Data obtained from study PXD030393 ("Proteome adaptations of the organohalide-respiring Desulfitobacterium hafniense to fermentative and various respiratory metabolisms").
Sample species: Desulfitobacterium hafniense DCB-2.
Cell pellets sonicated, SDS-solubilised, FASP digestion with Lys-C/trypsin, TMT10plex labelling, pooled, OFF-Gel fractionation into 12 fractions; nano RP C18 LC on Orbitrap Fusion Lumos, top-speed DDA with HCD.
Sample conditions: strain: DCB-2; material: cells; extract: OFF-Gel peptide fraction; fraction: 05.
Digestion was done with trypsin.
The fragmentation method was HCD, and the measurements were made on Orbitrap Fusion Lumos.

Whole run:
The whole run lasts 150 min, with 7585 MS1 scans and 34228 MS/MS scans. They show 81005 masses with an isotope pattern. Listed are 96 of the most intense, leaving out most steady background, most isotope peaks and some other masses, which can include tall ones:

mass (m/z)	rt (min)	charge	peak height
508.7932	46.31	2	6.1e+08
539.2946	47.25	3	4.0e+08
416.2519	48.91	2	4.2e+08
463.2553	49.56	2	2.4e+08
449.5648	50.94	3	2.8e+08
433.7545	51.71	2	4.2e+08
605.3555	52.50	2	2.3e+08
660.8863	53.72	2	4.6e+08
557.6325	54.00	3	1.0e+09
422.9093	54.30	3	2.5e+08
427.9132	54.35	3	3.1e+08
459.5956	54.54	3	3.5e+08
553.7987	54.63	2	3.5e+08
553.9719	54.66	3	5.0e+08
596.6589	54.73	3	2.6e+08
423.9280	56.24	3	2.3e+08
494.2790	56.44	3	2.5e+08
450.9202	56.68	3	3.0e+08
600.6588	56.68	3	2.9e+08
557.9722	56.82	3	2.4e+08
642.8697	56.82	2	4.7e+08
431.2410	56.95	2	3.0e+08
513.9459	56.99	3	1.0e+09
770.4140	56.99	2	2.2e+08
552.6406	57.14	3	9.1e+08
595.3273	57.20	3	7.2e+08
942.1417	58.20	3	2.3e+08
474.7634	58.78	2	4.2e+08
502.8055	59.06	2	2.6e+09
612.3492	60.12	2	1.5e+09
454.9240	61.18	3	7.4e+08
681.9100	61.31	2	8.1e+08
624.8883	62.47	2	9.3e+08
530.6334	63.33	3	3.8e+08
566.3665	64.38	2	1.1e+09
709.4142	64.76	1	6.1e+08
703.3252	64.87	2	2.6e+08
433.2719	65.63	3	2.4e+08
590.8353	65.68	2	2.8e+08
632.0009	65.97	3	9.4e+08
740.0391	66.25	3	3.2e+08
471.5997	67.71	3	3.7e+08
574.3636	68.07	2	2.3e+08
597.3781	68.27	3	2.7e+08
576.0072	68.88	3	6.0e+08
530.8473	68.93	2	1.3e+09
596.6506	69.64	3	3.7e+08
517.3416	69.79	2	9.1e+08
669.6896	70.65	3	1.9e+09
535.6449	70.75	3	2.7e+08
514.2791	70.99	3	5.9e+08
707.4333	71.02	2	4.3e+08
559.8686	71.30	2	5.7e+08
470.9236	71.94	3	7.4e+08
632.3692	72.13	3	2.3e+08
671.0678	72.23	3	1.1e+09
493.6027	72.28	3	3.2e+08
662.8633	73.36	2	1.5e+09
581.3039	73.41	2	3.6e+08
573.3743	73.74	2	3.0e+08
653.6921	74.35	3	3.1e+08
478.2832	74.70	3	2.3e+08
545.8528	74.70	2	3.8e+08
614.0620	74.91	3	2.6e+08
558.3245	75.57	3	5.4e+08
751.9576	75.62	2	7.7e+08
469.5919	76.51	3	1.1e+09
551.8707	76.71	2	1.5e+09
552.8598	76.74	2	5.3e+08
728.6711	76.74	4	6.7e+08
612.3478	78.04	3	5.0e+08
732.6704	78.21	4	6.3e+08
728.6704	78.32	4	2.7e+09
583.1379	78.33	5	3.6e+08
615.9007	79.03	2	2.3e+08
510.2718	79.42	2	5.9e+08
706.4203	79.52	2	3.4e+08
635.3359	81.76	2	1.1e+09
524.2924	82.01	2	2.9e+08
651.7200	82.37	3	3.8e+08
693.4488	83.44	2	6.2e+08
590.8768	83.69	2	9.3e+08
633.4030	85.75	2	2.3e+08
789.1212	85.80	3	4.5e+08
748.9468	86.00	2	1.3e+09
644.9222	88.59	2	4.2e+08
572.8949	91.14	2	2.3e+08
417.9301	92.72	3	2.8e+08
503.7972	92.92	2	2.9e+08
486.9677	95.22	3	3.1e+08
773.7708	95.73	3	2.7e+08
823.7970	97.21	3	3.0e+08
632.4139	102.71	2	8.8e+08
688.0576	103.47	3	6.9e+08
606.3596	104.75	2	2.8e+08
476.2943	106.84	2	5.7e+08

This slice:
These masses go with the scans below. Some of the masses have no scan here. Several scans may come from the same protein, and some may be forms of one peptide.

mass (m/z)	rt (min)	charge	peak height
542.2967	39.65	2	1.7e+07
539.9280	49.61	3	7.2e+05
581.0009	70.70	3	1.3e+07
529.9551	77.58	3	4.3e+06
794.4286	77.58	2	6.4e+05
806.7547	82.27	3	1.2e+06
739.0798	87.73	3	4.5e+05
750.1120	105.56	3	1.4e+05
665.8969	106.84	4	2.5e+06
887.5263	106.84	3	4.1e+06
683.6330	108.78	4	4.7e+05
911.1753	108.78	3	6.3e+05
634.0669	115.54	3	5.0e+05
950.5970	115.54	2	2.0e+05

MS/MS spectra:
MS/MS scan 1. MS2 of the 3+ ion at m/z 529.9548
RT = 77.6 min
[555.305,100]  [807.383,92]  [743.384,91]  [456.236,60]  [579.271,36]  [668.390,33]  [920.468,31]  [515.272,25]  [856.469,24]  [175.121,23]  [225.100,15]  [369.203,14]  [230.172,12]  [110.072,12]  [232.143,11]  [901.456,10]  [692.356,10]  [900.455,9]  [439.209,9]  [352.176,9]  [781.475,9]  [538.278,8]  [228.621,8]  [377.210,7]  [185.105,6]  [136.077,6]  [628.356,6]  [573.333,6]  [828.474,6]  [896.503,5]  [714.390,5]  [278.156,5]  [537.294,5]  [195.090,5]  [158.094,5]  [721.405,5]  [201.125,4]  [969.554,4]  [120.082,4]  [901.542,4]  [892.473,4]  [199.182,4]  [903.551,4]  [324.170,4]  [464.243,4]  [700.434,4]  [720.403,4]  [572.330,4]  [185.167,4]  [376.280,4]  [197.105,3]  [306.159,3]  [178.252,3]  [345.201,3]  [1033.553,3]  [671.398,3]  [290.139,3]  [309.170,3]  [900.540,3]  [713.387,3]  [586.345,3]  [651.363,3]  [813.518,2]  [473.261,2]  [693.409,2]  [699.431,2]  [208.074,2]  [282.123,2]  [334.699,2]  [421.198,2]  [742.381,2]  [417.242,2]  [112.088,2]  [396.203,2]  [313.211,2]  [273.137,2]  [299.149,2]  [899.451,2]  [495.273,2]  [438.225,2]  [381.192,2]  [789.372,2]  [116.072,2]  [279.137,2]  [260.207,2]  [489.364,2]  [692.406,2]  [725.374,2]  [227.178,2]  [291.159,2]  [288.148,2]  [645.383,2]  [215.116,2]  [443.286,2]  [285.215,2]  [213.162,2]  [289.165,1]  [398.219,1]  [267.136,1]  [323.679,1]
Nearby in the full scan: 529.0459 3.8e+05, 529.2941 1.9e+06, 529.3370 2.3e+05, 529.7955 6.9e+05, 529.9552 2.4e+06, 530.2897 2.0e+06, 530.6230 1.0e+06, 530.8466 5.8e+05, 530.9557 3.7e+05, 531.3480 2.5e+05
Shortlist:
* [TMT6plex]-M[Oxidation]SDLDLIVSHGR [very high]
Source protein: Peptidase C14, ICE, catalytic subunit p20, active site (Dhaf_4147, B8FTR3)
Fragment ions: {"y1": 175.12, "y2": 232.14, "y3": 369.20, "y3^2": 185.11, "y4": 456.24, "y4^2": 228.62, "y5": 555.31, "y5^2": 278.16, "y6": 668.39, "y6^2": 334.70, "y7": 781.48, "y8": 896.50, "b1": 377.21, "b2": 464.24, "b3": 579.27, "b4": 692.36, "b5": 807.38, "b6": 920.47, "b7": 1033.55, "y1-17": 158.09, "y2-17": 215.12, "y3-17": 352.18, "y4-18": 438.23, "y4-17": 439.21, "y5-18": 537.29, "y5-17": 538.28, "y6-17": 651.36, "b3-64": 515.27, "b4-64": 628.36, "b5-64": 743.38, "b5-18": 789.37, "b6-64": 856.47, "b7-64": 969.55, "a6": 892.47, "internal IV-28": 185.17, "internal HG": 195.09, "internal SH-28": 197.11, "internal LI-28": 199.18, "internal IV": 213.16, "internal SH": 225.10, "internal LI": 227.18, "internal SHG": 282.12, "internal VSH-18": 306.16, "internal VSH": 324.17, "internal VSHG": 381.19, "immonium H": 110.07, "immonium R-17": 112.09, "tag ion": 230.17}

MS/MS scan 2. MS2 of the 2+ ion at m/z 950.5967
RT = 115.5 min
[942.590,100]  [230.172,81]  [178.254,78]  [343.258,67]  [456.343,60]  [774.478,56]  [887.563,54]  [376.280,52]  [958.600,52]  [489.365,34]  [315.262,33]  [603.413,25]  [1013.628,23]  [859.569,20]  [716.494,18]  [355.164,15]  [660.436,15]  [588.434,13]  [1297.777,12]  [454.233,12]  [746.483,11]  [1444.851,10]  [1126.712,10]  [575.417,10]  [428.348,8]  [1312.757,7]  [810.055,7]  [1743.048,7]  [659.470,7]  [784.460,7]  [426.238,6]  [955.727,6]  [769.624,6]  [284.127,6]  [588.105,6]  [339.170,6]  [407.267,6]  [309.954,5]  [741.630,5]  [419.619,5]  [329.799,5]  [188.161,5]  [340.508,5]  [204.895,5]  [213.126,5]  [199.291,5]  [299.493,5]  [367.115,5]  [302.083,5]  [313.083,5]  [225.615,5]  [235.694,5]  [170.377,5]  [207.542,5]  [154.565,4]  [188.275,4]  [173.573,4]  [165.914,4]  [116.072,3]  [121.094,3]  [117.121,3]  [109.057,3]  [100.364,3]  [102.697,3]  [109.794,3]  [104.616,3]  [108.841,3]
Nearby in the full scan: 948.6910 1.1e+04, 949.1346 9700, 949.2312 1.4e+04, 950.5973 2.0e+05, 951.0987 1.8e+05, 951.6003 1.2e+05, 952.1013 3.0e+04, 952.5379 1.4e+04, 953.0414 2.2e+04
Shortlist:
* [TMT6plex]-ILFGNLAPEGAVIK[TMT6plex] [very high]
Source protein: Dihydroxy-acid dehydratase (ilvD, B8FU95)
Fragment ions: {"y1": 376.28, "y2": 489.37, "y3": 588.43, "y4": 659.47, "y5": 716.49, "y7": 942.59, "y8": 1013.63, "y9": 1126.71, "y11": 1297.78, "y12": 1444.85, "b1": 343.26, "b2": 456.34, "b3": 603.41, "b4": 660.44, "b5": 774.48, "b6": 887.56, "b7": 958.60, "b11": 1312.76, "a1": 315.26, "a2": 428.35, "a3": 575.42, "a5": 746.48, "a6": 859.57, "internal PEG": 284.13, "internal APEG": 355.16, "internal PEGAV": 454.23, "tag ion": 230.17}

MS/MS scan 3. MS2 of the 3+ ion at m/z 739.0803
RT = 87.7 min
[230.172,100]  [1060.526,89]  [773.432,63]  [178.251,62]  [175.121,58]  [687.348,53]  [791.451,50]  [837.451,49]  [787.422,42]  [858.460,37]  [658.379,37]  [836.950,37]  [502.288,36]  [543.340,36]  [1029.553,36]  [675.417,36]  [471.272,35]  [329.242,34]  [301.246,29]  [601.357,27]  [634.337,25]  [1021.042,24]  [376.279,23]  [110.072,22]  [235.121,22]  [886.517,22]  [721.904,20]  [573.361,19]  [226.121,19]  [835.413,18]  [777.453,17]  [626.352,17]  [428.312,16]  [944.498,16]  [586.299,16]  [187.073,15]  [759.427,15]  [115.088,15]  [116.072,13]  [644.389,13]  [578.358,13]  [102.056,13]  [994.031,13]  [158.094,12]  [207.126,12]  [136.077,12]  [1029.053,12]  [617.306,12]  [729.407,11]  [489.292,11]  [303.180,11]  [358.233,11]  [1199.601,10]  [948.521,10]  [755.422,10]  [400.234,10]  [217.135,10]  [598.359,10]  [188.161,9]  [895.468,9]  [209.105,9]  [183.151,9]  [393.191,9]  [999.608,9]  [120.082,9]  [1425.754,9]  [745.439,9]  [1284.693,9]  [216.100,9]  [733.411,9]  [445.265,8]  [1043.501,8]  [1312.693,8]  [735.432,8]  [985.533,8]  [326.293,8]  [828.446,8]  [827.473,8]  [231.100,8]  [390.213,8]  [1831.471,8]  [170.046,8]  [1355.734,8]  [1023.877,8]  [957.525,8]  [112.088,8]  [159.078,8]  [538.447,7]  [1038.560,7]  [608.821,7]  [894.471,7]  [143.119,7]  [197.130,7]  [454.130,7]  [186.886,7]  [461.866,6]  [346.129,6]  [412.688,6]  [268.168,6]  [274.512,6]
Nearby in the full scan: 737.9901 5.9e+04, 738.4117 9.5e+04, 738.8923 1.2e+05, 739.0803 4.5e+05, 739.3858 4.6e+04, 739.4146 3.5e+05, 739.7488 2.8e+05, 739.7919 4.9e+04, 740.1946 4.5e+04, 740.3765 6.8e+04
Shortlist:
* [TMT6plex]-VVDTEIIRPQSNPFSQR [very high]
Source protein: Dihydroxy-acid dehydratase (ilvD, B8FU95)
Fragment ions: {"y1": 175.12, "y2": 303.18, "y3": 390.21, "y5": 634.34, "y7": 835.41, "y9": 1060.53, "y10^2": 608.82, "y12^2": 721.90, "y14^2": 836.95, "y15^2": 894.47, "b1": 329.24, "b2": 428.31, "b3": 543.34, "b4": 644.39, "b5": 773.43, "b6": 886.52, "b7": 999.61, "b8^2": 578.36, "b12^2": 791.45, "y1-17": 158.09, "y5-17": 617.31, "y9-17": 1043.50, "y10-17": 1199.60, "y11-17": 1312.69, "b5-18": 755.42, "b15-17^2": 948.52, "a1": 301.25, "a5": 745.44, "precursor-17^3": 733.41, "internal DTE": 346.13, "immonium E": 102.06, "immonium R-17": 112.09, "immonium F": 120.08, "tag ion": 230.17, "y14^2 iso1": 837.45}

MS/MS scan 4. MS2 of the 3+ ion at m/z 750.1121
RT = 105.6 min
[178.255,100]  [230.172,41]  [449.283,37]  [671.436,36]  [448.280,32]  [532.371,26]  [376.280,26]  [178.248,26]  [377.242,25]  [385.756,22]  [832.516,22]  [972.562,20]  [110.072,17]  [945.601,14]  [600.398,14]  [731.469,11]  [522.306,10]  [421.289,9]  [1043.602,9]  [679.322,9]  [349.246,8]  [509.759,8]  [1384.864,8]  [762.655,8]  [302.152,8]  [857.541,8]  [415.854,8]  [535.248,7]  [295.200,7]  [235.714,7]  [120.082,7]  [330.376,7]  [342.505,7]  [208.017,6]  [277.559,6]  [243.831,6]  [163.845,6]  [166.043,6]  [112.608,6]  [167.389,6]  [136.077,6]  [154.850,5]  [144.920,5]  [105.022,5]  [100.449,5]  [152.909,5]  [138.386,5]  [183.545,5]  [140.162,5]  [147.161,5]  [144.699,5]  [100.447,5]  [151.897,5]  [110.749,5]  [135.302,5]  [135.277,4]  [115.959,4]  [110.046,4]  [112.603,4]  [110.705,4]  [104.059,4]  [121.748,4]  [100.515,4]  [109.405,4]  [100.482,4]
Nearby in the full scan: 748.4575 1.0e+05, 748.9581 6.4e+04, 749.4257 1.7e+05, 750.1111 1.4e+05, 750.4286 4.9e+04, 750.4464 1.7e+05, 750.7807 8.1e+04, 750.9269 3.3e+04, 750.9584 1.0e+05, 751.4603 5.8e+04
Shortlist:
* [TMT6plex]-TIGVAVSDAM[Oxidation]LLTAQGVK[TMT6plex] [very high]
Source protein: Putative pre-16S rRNA nuclease (Dhaf_3562, B8FQB9)
Fragment ions: {"y1": 376.28, "y3": 532.37, "y5": 731.47, "y6": 832.52, "y7": 945.60, "b4": 600.40, "b5": 671.44, "b7": 857.54, "b8": 972.56, "b9": 1043.60, "tag ion": 230.17}

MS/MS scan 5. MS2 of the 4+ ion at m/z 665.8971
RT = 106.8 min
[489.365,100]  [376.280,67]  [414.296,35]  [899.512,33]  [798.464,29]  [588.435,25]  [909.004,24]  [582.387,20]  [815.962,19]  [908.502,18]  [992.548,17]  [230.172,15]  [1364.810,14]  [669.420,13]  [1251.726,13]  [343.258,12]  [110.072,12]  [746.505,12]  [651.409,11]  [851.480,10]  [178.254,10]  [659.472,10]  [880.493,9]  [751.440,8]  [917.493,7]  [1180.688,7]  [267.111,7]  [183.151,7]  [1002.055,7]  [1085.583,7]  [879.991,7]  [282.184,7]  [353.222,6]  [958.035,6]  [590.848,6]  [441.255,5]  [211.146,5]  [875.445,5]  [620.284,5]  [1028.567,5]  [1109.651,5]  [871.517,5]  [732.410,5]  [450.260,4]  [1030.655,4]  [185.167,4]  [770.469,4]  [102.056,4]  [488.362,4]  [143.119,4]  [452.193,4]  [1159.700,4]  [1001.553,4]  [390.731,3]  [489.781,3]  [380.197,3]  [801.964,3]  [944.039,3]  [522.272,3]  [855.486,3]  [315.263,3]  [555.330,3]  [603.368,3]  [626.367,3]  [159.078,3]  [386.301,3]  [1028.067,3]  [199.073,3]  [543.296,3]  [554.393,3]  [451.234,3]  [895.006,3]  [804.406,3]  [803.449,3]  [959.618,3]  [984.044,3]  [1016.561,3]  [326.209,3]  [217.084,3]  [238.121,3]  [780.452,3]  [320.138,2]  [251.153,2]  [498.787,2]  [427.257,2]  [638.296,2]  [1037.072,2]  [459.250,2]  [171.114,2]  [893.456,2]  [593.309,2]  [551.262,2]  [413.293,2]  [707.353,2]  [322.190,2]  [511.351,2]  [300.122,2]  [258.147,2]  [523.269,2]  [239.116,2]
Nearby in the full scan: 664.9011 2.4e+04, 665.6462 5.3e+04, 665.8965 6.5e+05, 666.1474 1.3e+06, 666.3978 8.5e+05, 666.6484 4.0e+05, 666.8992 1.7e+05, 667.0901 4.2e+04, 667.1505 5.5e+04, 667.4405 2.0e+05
Shortlist:
* [TMT6plex]-LAPASETPLAALHEAGGVSAVLK[TMT6plex] [very high]
Source protein: Dihydroxy-acid dehydratase (ilvD, B8FU95)
Fragment ions: {"y1": 376.28, "y2": 489.37, "y3": 588.44, "y4": 659.47, "y5": 746.51, "y8": 959.62, "y9": 1030.66, "y10": 1159.70, "b1": 343.26, "b2": 414.30, "b3": 511.35, "b4": 582.39, "b5": 669.42, "b6": 798.46, "b7": 899.51, "b9": 1109.65, "b10": 1180.69, "b11": 1251.73, "b12": 1364.81, "b13^2": 751.44, "b14^2": 815.96, "b15^2": 851.48, "b16^2": 879.99, "b17^2": 908.50, "b18^2": 958.04, "b19^2": 1001.55, "b20^2": 1037.07, "b5-18": 651.41, "b6-18": 780.45, "b19-18^2": 992.55, "b20-18^2": 1028.07, "a1": 315.26, "a2": 386.30, "a4": 554.39, "a6": 770.47, "a7": 871.52, "internal AV-28": 143.12, "internal AS": 159.08, "internal AV": 171.11, "internal PL-28": 183.15, "internal SE-18": 199.07, "internal PL": 211.15, "internal SE": 217.08, "internal HE-28": 239.12, "internal LH": 251.15, "internal VSA": 258.15, "internal HE": 267.11, "internal PLA": 282.18, "internal ALH": 322.19, "internal PLAA": 353.22, "internal LHE": 380.20, "internal ALHE": 451.23, "internal PLAALH": 603.37, "immonium E": 102.06, "immonium H": 110.07, "tag ion": 230.17, "b16^2 iso1": 880.49, "b17^2 iso1": 909.00, "b19^2 iso1": 1002.06, "b20-18^2 iso1": 1028.57}

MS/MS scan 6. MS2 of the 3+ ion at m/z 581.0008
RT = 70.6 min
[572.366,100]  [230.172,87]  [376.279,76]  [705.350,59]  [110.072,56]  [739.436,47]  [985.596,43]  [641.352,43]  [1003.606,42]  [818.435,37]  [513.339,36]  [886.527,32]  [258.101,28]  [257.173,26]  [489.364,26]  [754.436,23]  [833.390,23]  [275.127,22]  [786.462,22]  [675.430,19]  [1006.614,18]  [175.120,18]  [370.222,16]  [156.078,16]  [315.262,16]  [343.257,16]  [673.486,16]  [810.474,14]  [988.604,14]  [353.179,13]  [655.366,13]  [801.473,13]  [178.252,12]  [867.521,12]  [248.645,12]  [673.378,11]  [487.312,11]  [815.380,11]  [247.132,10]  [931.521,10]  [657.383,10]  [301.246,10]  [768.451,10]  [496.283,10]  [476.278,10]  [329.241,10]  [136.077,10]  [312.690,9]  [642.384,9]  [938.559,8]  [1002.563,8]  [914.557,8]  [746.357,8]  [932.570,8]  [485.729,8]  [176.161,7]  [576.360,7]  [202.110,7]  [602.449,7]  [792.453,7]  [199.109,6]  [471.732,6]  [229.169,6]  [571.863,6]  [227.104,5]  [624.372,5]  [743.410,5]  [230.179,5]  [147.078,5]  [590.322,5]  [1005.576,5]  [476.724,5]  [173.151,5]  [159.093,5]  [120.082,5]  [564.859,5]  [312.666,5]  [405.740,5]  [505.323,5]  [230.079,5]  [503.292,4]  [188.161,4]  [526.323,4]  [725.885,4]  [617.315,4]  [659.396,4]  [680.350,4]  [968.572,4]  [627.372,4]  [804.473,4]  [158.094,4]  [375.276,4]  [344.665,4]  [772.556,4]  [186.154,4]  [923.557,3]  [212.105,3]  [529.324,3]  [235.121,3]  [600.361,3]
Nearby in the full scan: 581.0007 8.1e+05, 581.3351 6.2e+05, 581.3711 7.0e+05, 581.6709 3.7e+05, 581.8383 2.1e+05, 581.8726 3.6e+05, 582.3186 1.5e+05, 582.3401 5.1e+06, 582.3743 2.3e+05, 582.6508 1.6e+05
Shortlist:
* [TMT6plex]-VM[Oxidation]NDIIAPEHK[TMT6plex] [very high]
Source protein: Peptidase C14, ICE, catalytic subunit p20, active site (Dhaf_4147, B8FTR3)
Fragment ions: {"y1": 376.28, "y2": 513.34, "y2^2": 257.17, "y3": 642.38, "y4": 739.44, "y4^2": 370.22, "y5": 810.47, "y5^2": 405.74, "y6": 923.56, "b1": 329.24, "b2": 476.28, "b3": 590.32, "b4": 705.35, "b5": 818.44, "b6": 931.52, "b7": 1002.56, "y3-18": 624.37, "y3-18^2": 312.69, "b3-64": 526.32, "b4-64": 641.35, "b5-64": 754.44, "b6-64": 867.52, "b7-64": 938.56, "a1": 301.25, "immonium H": 110.07, "tag ion": 230.17}

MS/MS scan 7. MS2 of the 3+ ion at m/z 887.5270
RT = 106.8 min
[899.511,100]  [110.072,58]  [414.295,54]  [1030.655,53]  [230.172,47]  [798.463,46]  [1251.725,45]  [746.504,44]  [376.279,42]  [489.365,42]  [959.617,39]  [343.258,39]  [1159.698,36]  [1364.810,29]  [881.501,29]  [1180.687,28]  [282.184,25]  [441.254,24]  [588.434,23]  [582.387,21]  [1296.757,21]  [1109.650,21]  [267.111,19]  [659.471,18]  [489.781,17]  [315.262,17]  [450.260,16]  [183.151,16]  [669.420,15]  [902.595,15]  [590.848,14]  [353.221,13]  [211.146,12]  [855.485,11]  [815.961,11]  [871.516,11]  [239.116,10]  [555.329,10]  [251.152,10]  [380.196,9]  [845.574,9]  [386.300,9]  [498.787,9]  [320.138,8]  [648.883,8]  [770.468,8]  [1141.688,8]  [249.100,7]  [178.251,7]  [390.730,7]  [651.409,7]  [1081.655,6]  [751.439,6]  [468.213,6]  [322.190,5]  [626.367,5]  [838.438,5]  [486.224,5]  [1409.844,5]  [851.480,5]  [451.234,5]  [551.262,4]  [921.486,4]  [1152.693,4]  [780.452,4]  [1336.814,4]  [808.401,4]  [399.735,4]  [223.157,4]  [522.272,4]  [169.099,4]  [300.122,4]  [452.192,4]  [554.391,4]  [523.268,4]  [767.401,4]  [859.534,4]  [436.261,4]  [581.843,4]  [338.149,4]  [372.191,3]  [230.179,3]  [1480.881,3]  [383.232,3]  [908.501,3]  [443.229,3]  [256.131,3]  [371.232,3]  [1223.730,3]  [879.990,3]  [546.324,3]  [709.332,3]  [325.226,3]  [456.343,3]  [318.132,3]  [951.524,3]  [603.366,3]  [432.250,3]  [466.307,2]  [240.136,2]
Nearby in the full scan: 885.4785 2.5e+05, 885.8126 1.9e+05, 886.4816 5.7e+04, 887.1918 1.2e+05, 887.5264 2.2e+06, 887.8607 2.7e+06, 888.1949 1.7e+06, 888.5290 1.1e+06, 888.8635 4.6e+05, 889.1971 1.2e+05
Same neutral mass as scan 5, in a different charge state and at about the same time. Shared peaks include that scan's y1, y2, y3, y4, y5, y8, y9 and y10.
Shortlist:
* [TMT6plex]-LAPASETPLAALHEAGGVSAVLK[TMT6plex] [very high]
Source protein: Dihydroxy-acid dehydratase (ilvD, B8FU95)
Fragment ions: {"y1": 376.28, "y2": 489.37, "y3": 588.43, "y4": 659.47, "y5": 746.50, "y6": 845.57, "y7": 902.60, "y8": 959.62, "y9": 1030.66, "y10": 1159.70, "y11": 1296.76, "y11^2": 648.88, "y12": 1409.84, "y13": 1480.88, "b1": 343.26, "b2": 414.30, "b4": 582.39, "b5": 669.42, "b6": 798.46, "b7": 899.51, "b9": 1109.65, "b10": 1180.69, "b11": 1251.73, "b12": 1364.81, "b13^2": 751.44, "b14^2": 815.96, "b15^2": 851.48, "b16^2": 879.99, "b17^2": 908.50, "y10-18": 1141.69, "b5-18": 651.41, "b6-18": 780.45, "b7-18": 881.50, "a1": 315.26, "a2": 386.30, "a4": 554.39, "a6": 770.47, "a7": 871.52, "a9": 1081.66, "a10": 1152.69, "a11": 1223.73, "a12": 1336.81, "internal AP": 169.10, "internal PL-28": 183.15, "internal PL": 211.15, "internal LH-28": 223.16, "internal HE-28": 239.12, "internal APA": 240.14, "internal HE-18": 249.10, "internal LH": 251.15, "internal PAS": 256.13, "internal HE": 267.11, "internal PLA": 282.18, "internal SET-18": 300.12, "internal SET": 318.13, "internal HEA-18": 320.14, "internal ALH": 322.19, "internal HEA": 338.15, "internal PLAA": 353.22, "internal SAVL": 371.23, "internal LHE": 380.20, "internal TPLA": 383.23, "internal ALHE": 451.23, "internal PLAAL": 466.31, "internal PASET": 486.22, "internal PLAALH": 603.37, "immonium H": 110.07, "tag ion": 230.17}

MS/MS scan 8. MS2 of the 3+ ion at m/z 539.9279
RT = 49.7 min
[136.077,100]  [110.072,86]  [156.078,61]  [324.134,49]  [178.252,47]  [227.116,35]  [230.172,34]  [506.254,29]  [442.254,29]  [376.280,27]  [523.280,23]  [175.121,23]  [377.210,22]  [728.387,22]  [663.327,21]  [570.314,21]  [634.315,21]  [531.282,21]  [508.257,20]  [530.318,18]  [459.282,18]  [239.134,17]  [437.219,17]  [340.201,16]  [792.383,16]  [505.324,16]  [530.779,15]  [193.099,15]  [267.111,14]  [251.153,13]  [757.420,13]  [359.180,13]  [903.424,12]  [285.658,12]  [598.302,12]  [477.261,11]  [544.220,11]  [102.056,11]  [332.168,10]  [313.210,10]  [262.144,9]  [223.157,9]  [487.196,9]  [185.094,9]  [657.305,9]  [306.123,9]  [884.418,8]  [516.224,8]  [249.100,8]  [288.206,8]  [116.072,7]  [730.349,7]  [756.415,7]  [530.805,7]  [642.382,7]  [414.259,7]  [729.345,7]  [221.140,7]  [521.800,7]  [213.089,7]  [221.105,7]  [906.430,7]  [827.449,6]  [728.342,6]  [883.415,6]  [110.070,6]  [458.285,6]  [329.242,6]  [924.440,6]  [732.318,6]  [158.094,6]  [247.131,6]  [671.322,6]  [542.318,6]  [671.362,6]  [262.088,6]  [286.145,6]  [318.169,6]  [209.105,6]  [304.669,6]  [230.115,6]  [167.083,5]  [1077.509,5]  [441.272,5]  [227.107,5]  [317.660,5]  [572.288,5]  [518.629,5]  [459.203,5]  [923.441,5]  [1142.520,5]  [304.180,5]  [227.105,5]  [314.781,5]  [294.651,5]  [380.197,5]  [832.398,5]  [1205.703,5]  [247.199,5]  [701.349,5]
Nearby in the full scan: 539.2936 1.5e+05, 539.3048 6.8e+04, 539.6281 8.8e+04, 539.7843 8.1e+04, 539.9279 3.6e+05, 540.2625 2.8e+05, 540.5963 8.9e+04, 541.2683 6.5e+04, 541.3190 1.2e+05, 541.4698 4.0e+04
Shortlist:
* [TMT6plex]-M[Oxidation]EQTGYGEHIAH [very high]
Source protein: Transcriptional regulator, AbiEi antitoxin, Type IV TA system (Dhaf_4655, B8FXQ1)
Fragment ions: {"y1": 156.08, "y2": 227.12, "y3": 340.20, "y4": 477.26, "y4^2": 239.13, "y6": 663.33, "y6^2": 332.17, "y8": 883.42, "b1": 377.21, "b2": 506.25, "b3": 634.32, "b5": 792.38, "y2-18": 209.11, "y5-18^2": 294.65, "b2-64": 442.25, "b3-64": 570.31, "b4-64": 671.36, "b5-64": 728.39, "b8-64": 1077.51, "internal GEH-18": 306.12, "internal GEH": 324.13, "internal EHI": 380.20, "internal GEHI": 437.22, "internal YGEH": 487.20, "immonium E": 102.06, "immonium H": 110.07, "immonium Y": 136.08, "tag ion": 230.17}

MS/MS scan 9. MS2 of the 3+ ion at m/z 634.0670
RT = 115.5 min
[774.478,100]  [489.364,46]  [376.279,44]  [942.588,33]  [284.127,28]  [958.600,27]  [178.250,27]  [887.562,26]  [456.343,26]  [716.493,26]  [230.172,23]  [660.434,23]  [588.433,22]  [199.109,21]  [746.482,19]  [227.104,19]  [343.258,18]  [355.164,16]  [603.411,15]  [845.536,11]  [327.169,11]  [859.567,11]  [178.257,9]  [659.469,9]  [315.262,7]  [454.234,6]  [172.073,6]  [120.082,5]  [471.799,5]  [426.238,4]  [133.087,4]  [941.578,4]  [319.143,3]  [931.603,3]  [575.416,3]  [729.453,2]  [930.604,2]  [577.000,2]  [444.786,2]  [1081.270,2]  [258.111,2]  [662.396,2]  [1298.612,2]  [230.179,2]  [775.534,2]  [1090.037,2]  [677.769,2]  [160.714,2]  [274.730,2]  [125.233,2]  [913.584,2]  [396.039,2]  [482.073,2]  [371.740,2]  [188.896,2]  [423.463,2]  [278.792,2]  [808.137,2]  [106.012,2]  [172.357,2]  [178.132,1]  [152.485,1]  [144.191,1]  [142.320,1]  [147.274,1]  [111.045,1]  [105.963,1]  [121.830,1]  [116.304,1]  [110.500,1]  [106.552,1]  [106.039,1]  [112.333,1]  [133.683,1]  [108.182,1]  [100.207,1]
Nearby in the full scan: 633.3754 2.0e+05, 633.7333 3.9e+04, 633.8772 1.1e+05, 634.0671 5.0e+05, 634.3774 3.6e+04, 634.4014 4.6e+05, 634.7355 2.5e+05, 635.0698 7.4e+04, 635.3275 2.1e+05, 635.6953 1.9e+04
Same neutral mass as scan 2, at another charge and at about the same time. The peaks in common include that scan's b6, b7, y1, y2, y3, y4, y5 and y7.
Shortlist:
* [TMT6plex]-ILFGNLAPEGAVIK[TMT6plex] [very high]
Source protein: Dihydroxy-acid dehydratase (ilvD, B8FU95)
Fragment ions: {"y1": 376.28, "y2": 489.36, "y3": 588.43, "y4": 659.47, "y5": 716.49, "y6": 845.54, "y7": 942.59, "y7^2": 471.80, "b1": 343.26, "b2": 456.34, "b3": 603.41, "b4": 660.43, "b5": 774.48, "b6": 887.56, "b7": 958.60, "b7-17": 941.58, "a1": 315.26, "a3": 575.42, "a5": 746.48, "a6": 859.57, "a7": 930.60, "internal GN": 172.07, "internal PE-28": 199.11, "internal PE": 227.10, "internal EGA": 258.11, "internal PEG": 284.13, "internal FGN": 319.14, "internal APEG": 355.16, "internal PEGAV": 454.23, "immonium F": 120.08, "tag ion": 230.17, "a7 iso1": 931.60}

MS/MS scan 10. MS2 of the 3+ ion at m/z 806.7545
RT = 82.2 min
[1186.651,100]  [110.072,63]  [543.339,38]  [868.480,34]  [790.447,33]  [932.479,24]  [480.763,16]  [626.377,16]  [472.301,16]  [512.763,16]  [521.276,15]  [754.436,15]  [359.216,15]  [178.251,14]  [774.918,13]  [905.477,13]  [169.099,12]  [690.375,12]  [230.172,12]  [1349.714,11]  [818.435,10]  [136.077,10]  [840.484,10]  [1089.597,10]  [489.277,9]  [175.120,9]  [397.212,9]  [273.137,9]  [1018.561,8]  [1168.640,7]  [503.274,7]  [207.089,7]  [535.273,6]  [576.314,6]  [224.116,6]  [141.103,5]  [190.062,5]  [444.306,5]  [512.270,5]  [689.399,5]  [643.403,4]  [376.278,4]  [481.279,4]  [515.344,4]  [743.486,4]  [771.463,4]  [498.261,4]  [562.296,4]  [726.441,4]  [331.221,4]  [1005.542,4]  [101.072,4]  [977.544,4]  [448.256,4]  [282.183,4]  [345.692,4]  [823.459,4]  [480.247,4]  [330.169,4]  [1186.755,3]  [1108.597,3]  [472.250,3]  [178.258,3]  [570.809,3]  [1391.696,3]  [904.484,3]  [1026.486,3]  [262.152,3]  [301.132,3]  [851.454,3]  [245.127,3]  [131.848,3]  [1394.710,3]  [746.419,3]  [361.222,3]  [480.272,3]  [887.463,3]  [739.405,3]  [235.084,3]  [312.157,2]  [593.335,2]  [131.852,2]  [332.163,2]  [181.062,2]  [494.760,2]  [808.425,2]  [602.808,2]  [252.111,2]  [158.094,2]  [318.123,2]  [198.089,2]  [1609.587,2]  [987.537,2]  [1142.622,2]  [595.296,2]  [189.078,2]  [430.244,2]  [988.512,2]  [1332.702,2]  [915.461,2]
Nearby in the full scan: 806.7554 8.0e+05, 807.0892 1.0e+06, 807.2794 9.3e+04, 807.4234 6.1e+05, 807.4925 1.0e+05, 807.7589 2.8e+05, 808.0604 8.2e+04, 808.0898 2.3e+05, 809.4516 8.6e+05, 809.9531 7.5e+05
Shortlist:
* [TMT6plex]-ELAM[Oxidation]QNHYPAIDTLQSVSR [very high]
Source protein: Peptidase C14, ICE, catalytic subunit p20, active site (Dhaf_4147, B8FTR3)
Fragment ions: {"y1": 175.12, "y2": 262.15, "y3": 361.22, "y4": 448.26, "y5": 576.31, "y6": 689.40, "y7": 790.45, "y8": 905.48, "y9": 1018.56, "y10": 1089.60, "y11": 1186.65, "y12": 1349.71, "b1": 359.22, "b2": 472.30, "b3": 543.34, "b4": 690.38, "b5": 818.44, "b6": 932.48, "b7^2": 535.27, "y1-17": 158.09, "y2-17": 245.13, "y4-18": 430.24, "y8-18": 887.46, "y11-18": 1168.64, "y12-17": 1332.70, "b4-64": 626.38, "b5-64": 754.44, "b6-64": 868.48, "b7-64": 1005.54, "a1": 331.22, "a2": 444.31, "a3": 515.34, "a6": 904.48, "internal PA-28": 141.10, "internal PA": 169.10, "internal NH-28": 224.12, "internal NH": 252.11, "internal HY-28": 273.14, "internal PAI": 282.18, "internal HY": 301.13, "internal IDT-18": 312.16, "internal IDT": 330.17, "internal YPA": 332.16, "internal PAID": 397.21, "internal PAIDT": 498.26, "immonium Q": 101.07, "immonium H": 110.07, "immonium Y": 136.08, "tag ion": 230.17}

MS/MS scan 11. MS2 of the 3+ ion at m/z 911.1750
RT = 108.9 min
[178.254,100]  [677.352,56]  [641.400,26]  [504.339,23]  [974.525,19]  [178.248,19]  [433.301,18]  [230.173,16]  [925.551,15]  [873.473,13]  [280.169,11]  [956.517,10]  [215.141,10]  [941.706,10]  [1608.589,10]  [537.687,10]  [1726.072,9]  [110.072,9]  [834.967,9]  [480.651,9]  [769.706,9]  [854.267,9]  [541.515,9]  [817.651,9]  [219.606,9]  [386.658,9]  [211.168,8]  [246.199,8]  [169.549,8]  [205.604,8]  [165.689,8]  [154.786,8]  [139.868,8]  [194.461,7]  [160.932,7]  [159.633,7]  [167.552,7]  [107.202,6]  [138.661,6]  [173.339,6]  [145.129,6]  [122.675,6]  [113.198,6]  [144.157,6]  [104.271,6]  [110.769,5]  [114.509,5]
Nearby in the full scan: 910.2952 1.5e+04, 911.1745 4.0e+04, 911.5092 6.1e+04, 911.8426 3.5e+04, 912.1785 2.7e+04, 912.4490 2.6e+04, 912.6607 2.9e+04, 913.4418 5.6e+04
Shortlist:
* [TMT6plex]-FEGNPVTLSTVFEGVGQVHAGK[TMT6plex] [high]
Source protein: Dihydroxy-acid dehydratase (ilvD, B8FU95)
Fragment ions: {"y2": 433.30, "y3": 504.34, "y4": 641.40, "y7": 925.55, "b4": 677.35, "b6": 873.47, "b7": 974.53, "b7-18": 956.52, "immonium H": 110.07, "tag ion": 230.17}

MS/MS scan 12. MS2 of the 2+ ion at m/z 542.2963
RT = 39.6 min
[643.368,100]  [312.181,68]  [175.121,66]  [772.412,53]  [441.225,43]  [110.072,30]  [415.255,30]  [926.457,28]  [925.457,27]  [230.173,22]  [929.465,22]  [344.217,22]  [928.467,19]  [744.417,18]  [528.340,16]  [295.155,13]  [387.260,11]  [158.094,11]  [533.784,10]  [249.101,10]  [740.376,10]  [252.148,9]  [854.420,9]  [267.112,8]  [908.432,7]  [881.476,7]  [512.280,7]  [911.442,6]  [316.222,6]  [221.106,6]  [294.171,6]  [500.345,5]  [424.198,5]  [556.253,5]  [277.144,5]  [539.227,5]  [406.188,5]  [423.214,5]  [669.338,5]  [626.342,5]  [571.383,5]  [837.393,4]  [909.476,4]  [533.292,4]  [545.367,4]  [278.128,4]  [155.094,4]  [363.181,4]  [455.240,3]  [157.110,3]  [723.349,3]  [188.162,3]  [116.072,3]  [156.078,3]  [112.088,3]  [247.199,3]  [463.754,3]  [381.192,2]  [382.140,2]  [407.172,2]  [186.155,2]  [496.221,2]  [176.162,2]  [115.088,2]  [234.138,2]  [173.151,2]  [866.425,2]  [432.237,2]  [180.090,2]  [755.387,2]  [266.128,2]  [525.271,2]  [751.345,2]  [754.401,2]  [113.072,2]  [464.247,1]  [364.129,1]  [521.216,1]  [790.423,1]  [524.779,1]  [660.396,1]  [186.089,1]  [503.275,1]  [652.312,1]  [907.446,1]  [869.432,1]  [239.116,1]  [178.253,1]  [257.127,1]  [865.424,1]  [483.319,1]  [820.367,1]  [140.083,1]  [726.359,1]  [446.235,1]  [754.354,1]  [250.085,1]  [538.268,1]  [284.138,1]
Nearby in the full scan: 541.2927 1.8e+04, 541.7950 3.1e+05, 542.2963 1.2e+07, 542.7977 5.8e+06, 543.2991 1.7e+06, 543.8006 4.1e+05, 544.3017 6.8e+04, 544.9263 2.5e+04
Shortlist:
* [TMT6plex]-NAIDEHR [very high]
Source protein: Transcriptional regulator, GntR family (Dhaf_0088, B8FY52)
Fragment ions: {"y1": 175.12, "y2": 312.18, "y3": 441.23, "y4": 556.25, "y5": 669.34, "y6": 740.38, "b1": 344.22, "b2": 415.26, "b3": 528.34, "b4": 643.37, "b5": 772.41, "b6": 909.48, "b6^2": 455.24, "y1-18": 157.11, "y1-17": 158.09, "y2-18": 294.17, "y2-17": 295.16, "y3-18": 423.21, "y3-17": 424.20, "y4-17": 539.23, "y5-17": 652.31, "y6-17": 723.35, "b4-17": 626.34, "b5-18": 754.40, "b5-17": 755.39, "b6-18^2": 446.24, "a1": 316.22, "a2": 387.26, "a3": 500.35, "a5": 744.42, "a6": 881.48, "precursor-18^2": 533.29, "precursor-17^2": 533.78, "internal EH-28": 239.12, "internal EH-18": 249.10, "internal EH": 267.11, "internal DEH-18": 364.13, "internal DEH": 382.14, "immonium H": 110.07, "immonium R-17": 112.09, "tag ion": 230.17}

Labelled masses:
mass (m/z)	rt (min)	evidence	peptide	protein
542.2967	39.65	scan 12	[TMT6plex]-NAIDEHR	Transcriptional regulator, GntR family (B8FY52)
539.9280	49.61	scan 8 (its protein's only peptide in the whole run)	[TMT6plex]-M[Oxidation]EQTGYGEHIAH	Transcriptional regulator, AbiEi antitoxin, Type IV TA system (B8FXQ1) (rests on one peptide)
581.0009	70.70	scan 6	[TMT6plex]-VM[Oxidation]NDIIAPEHK[TMT6plex]	Peptidase C14, ICE, catalytic subunit p20, active site (B8FTR3)
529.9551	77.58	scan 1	[TMT6plex]-M[Oxidation]SDLDLIVSHGR	Peptidase C14, ICE, catalytic subunit p20, active site (B8FTR3)
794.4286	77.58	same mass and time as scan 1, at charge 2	[TMT6plex]-M[Oxidation]SDLDLIVSHGR	Peptidase C14, ICE, catalytic subunit p20, active site (B8FTR3)
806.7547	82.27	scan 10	[TMT6plex]-ELAM[Oxidation]QNHYPAIDTLQSVSR	Peptidase C14, ICE, catalytic subunit p20, active site (B8FTR3)
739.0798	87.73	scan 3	[TMT6plex]-VVDTEIIRPQSNPFSQR	ilvD
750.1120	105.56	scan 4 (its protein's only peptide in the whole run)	[TMT6plex]-TIGVAVSDAM[Oxidation]LLTAQGVK[TMT6plex]	Dhaf_3562 (rests on one peptide)
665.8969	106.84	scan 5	[TMT6plex]-LAPASETPLAALHEAGGVSAVLK[TMT6plex]	ilvD
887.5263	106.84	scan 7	[TMT6plex]-LAPASETPLAALHEAGGVSAVLK[TMT6plex]	ilvD
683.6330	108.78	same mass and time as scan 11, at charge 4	[TMT6plex]-FEGNPVTLSTVFEGVGQVHAGK[TMT6plex]	ilvD
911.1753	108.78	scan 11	[TMT6plex]-FEGNPVTLSTVFEGVGQVHAGK[TMT6plex]	ilvD
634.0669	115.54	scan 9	[TMT6plex]-ILFGNLAPEGAVIK[TMT6plex]	ilvD
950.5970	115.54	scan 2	[TMT6plex]-ILFGNLAPEGAVIK[TMT6plex]	ilvD

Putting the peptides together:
- Scans 1, 6 and 10: 3 peptides of Peptidase C14, ICE, catalytic subunit p20, active site (Dhaf_4147, B8FTR3). These scans cover residues 11-22 and 335-364 of its 433 residues.
- Scans 2, 3, 5, 7, 9 and 11: 4 peptides of Dihydroxy-acid dehydratase (ilvD, B8FU95). These scans cover residues 150-171, 303-325, 354-370 and 375-388 of its 563 residues.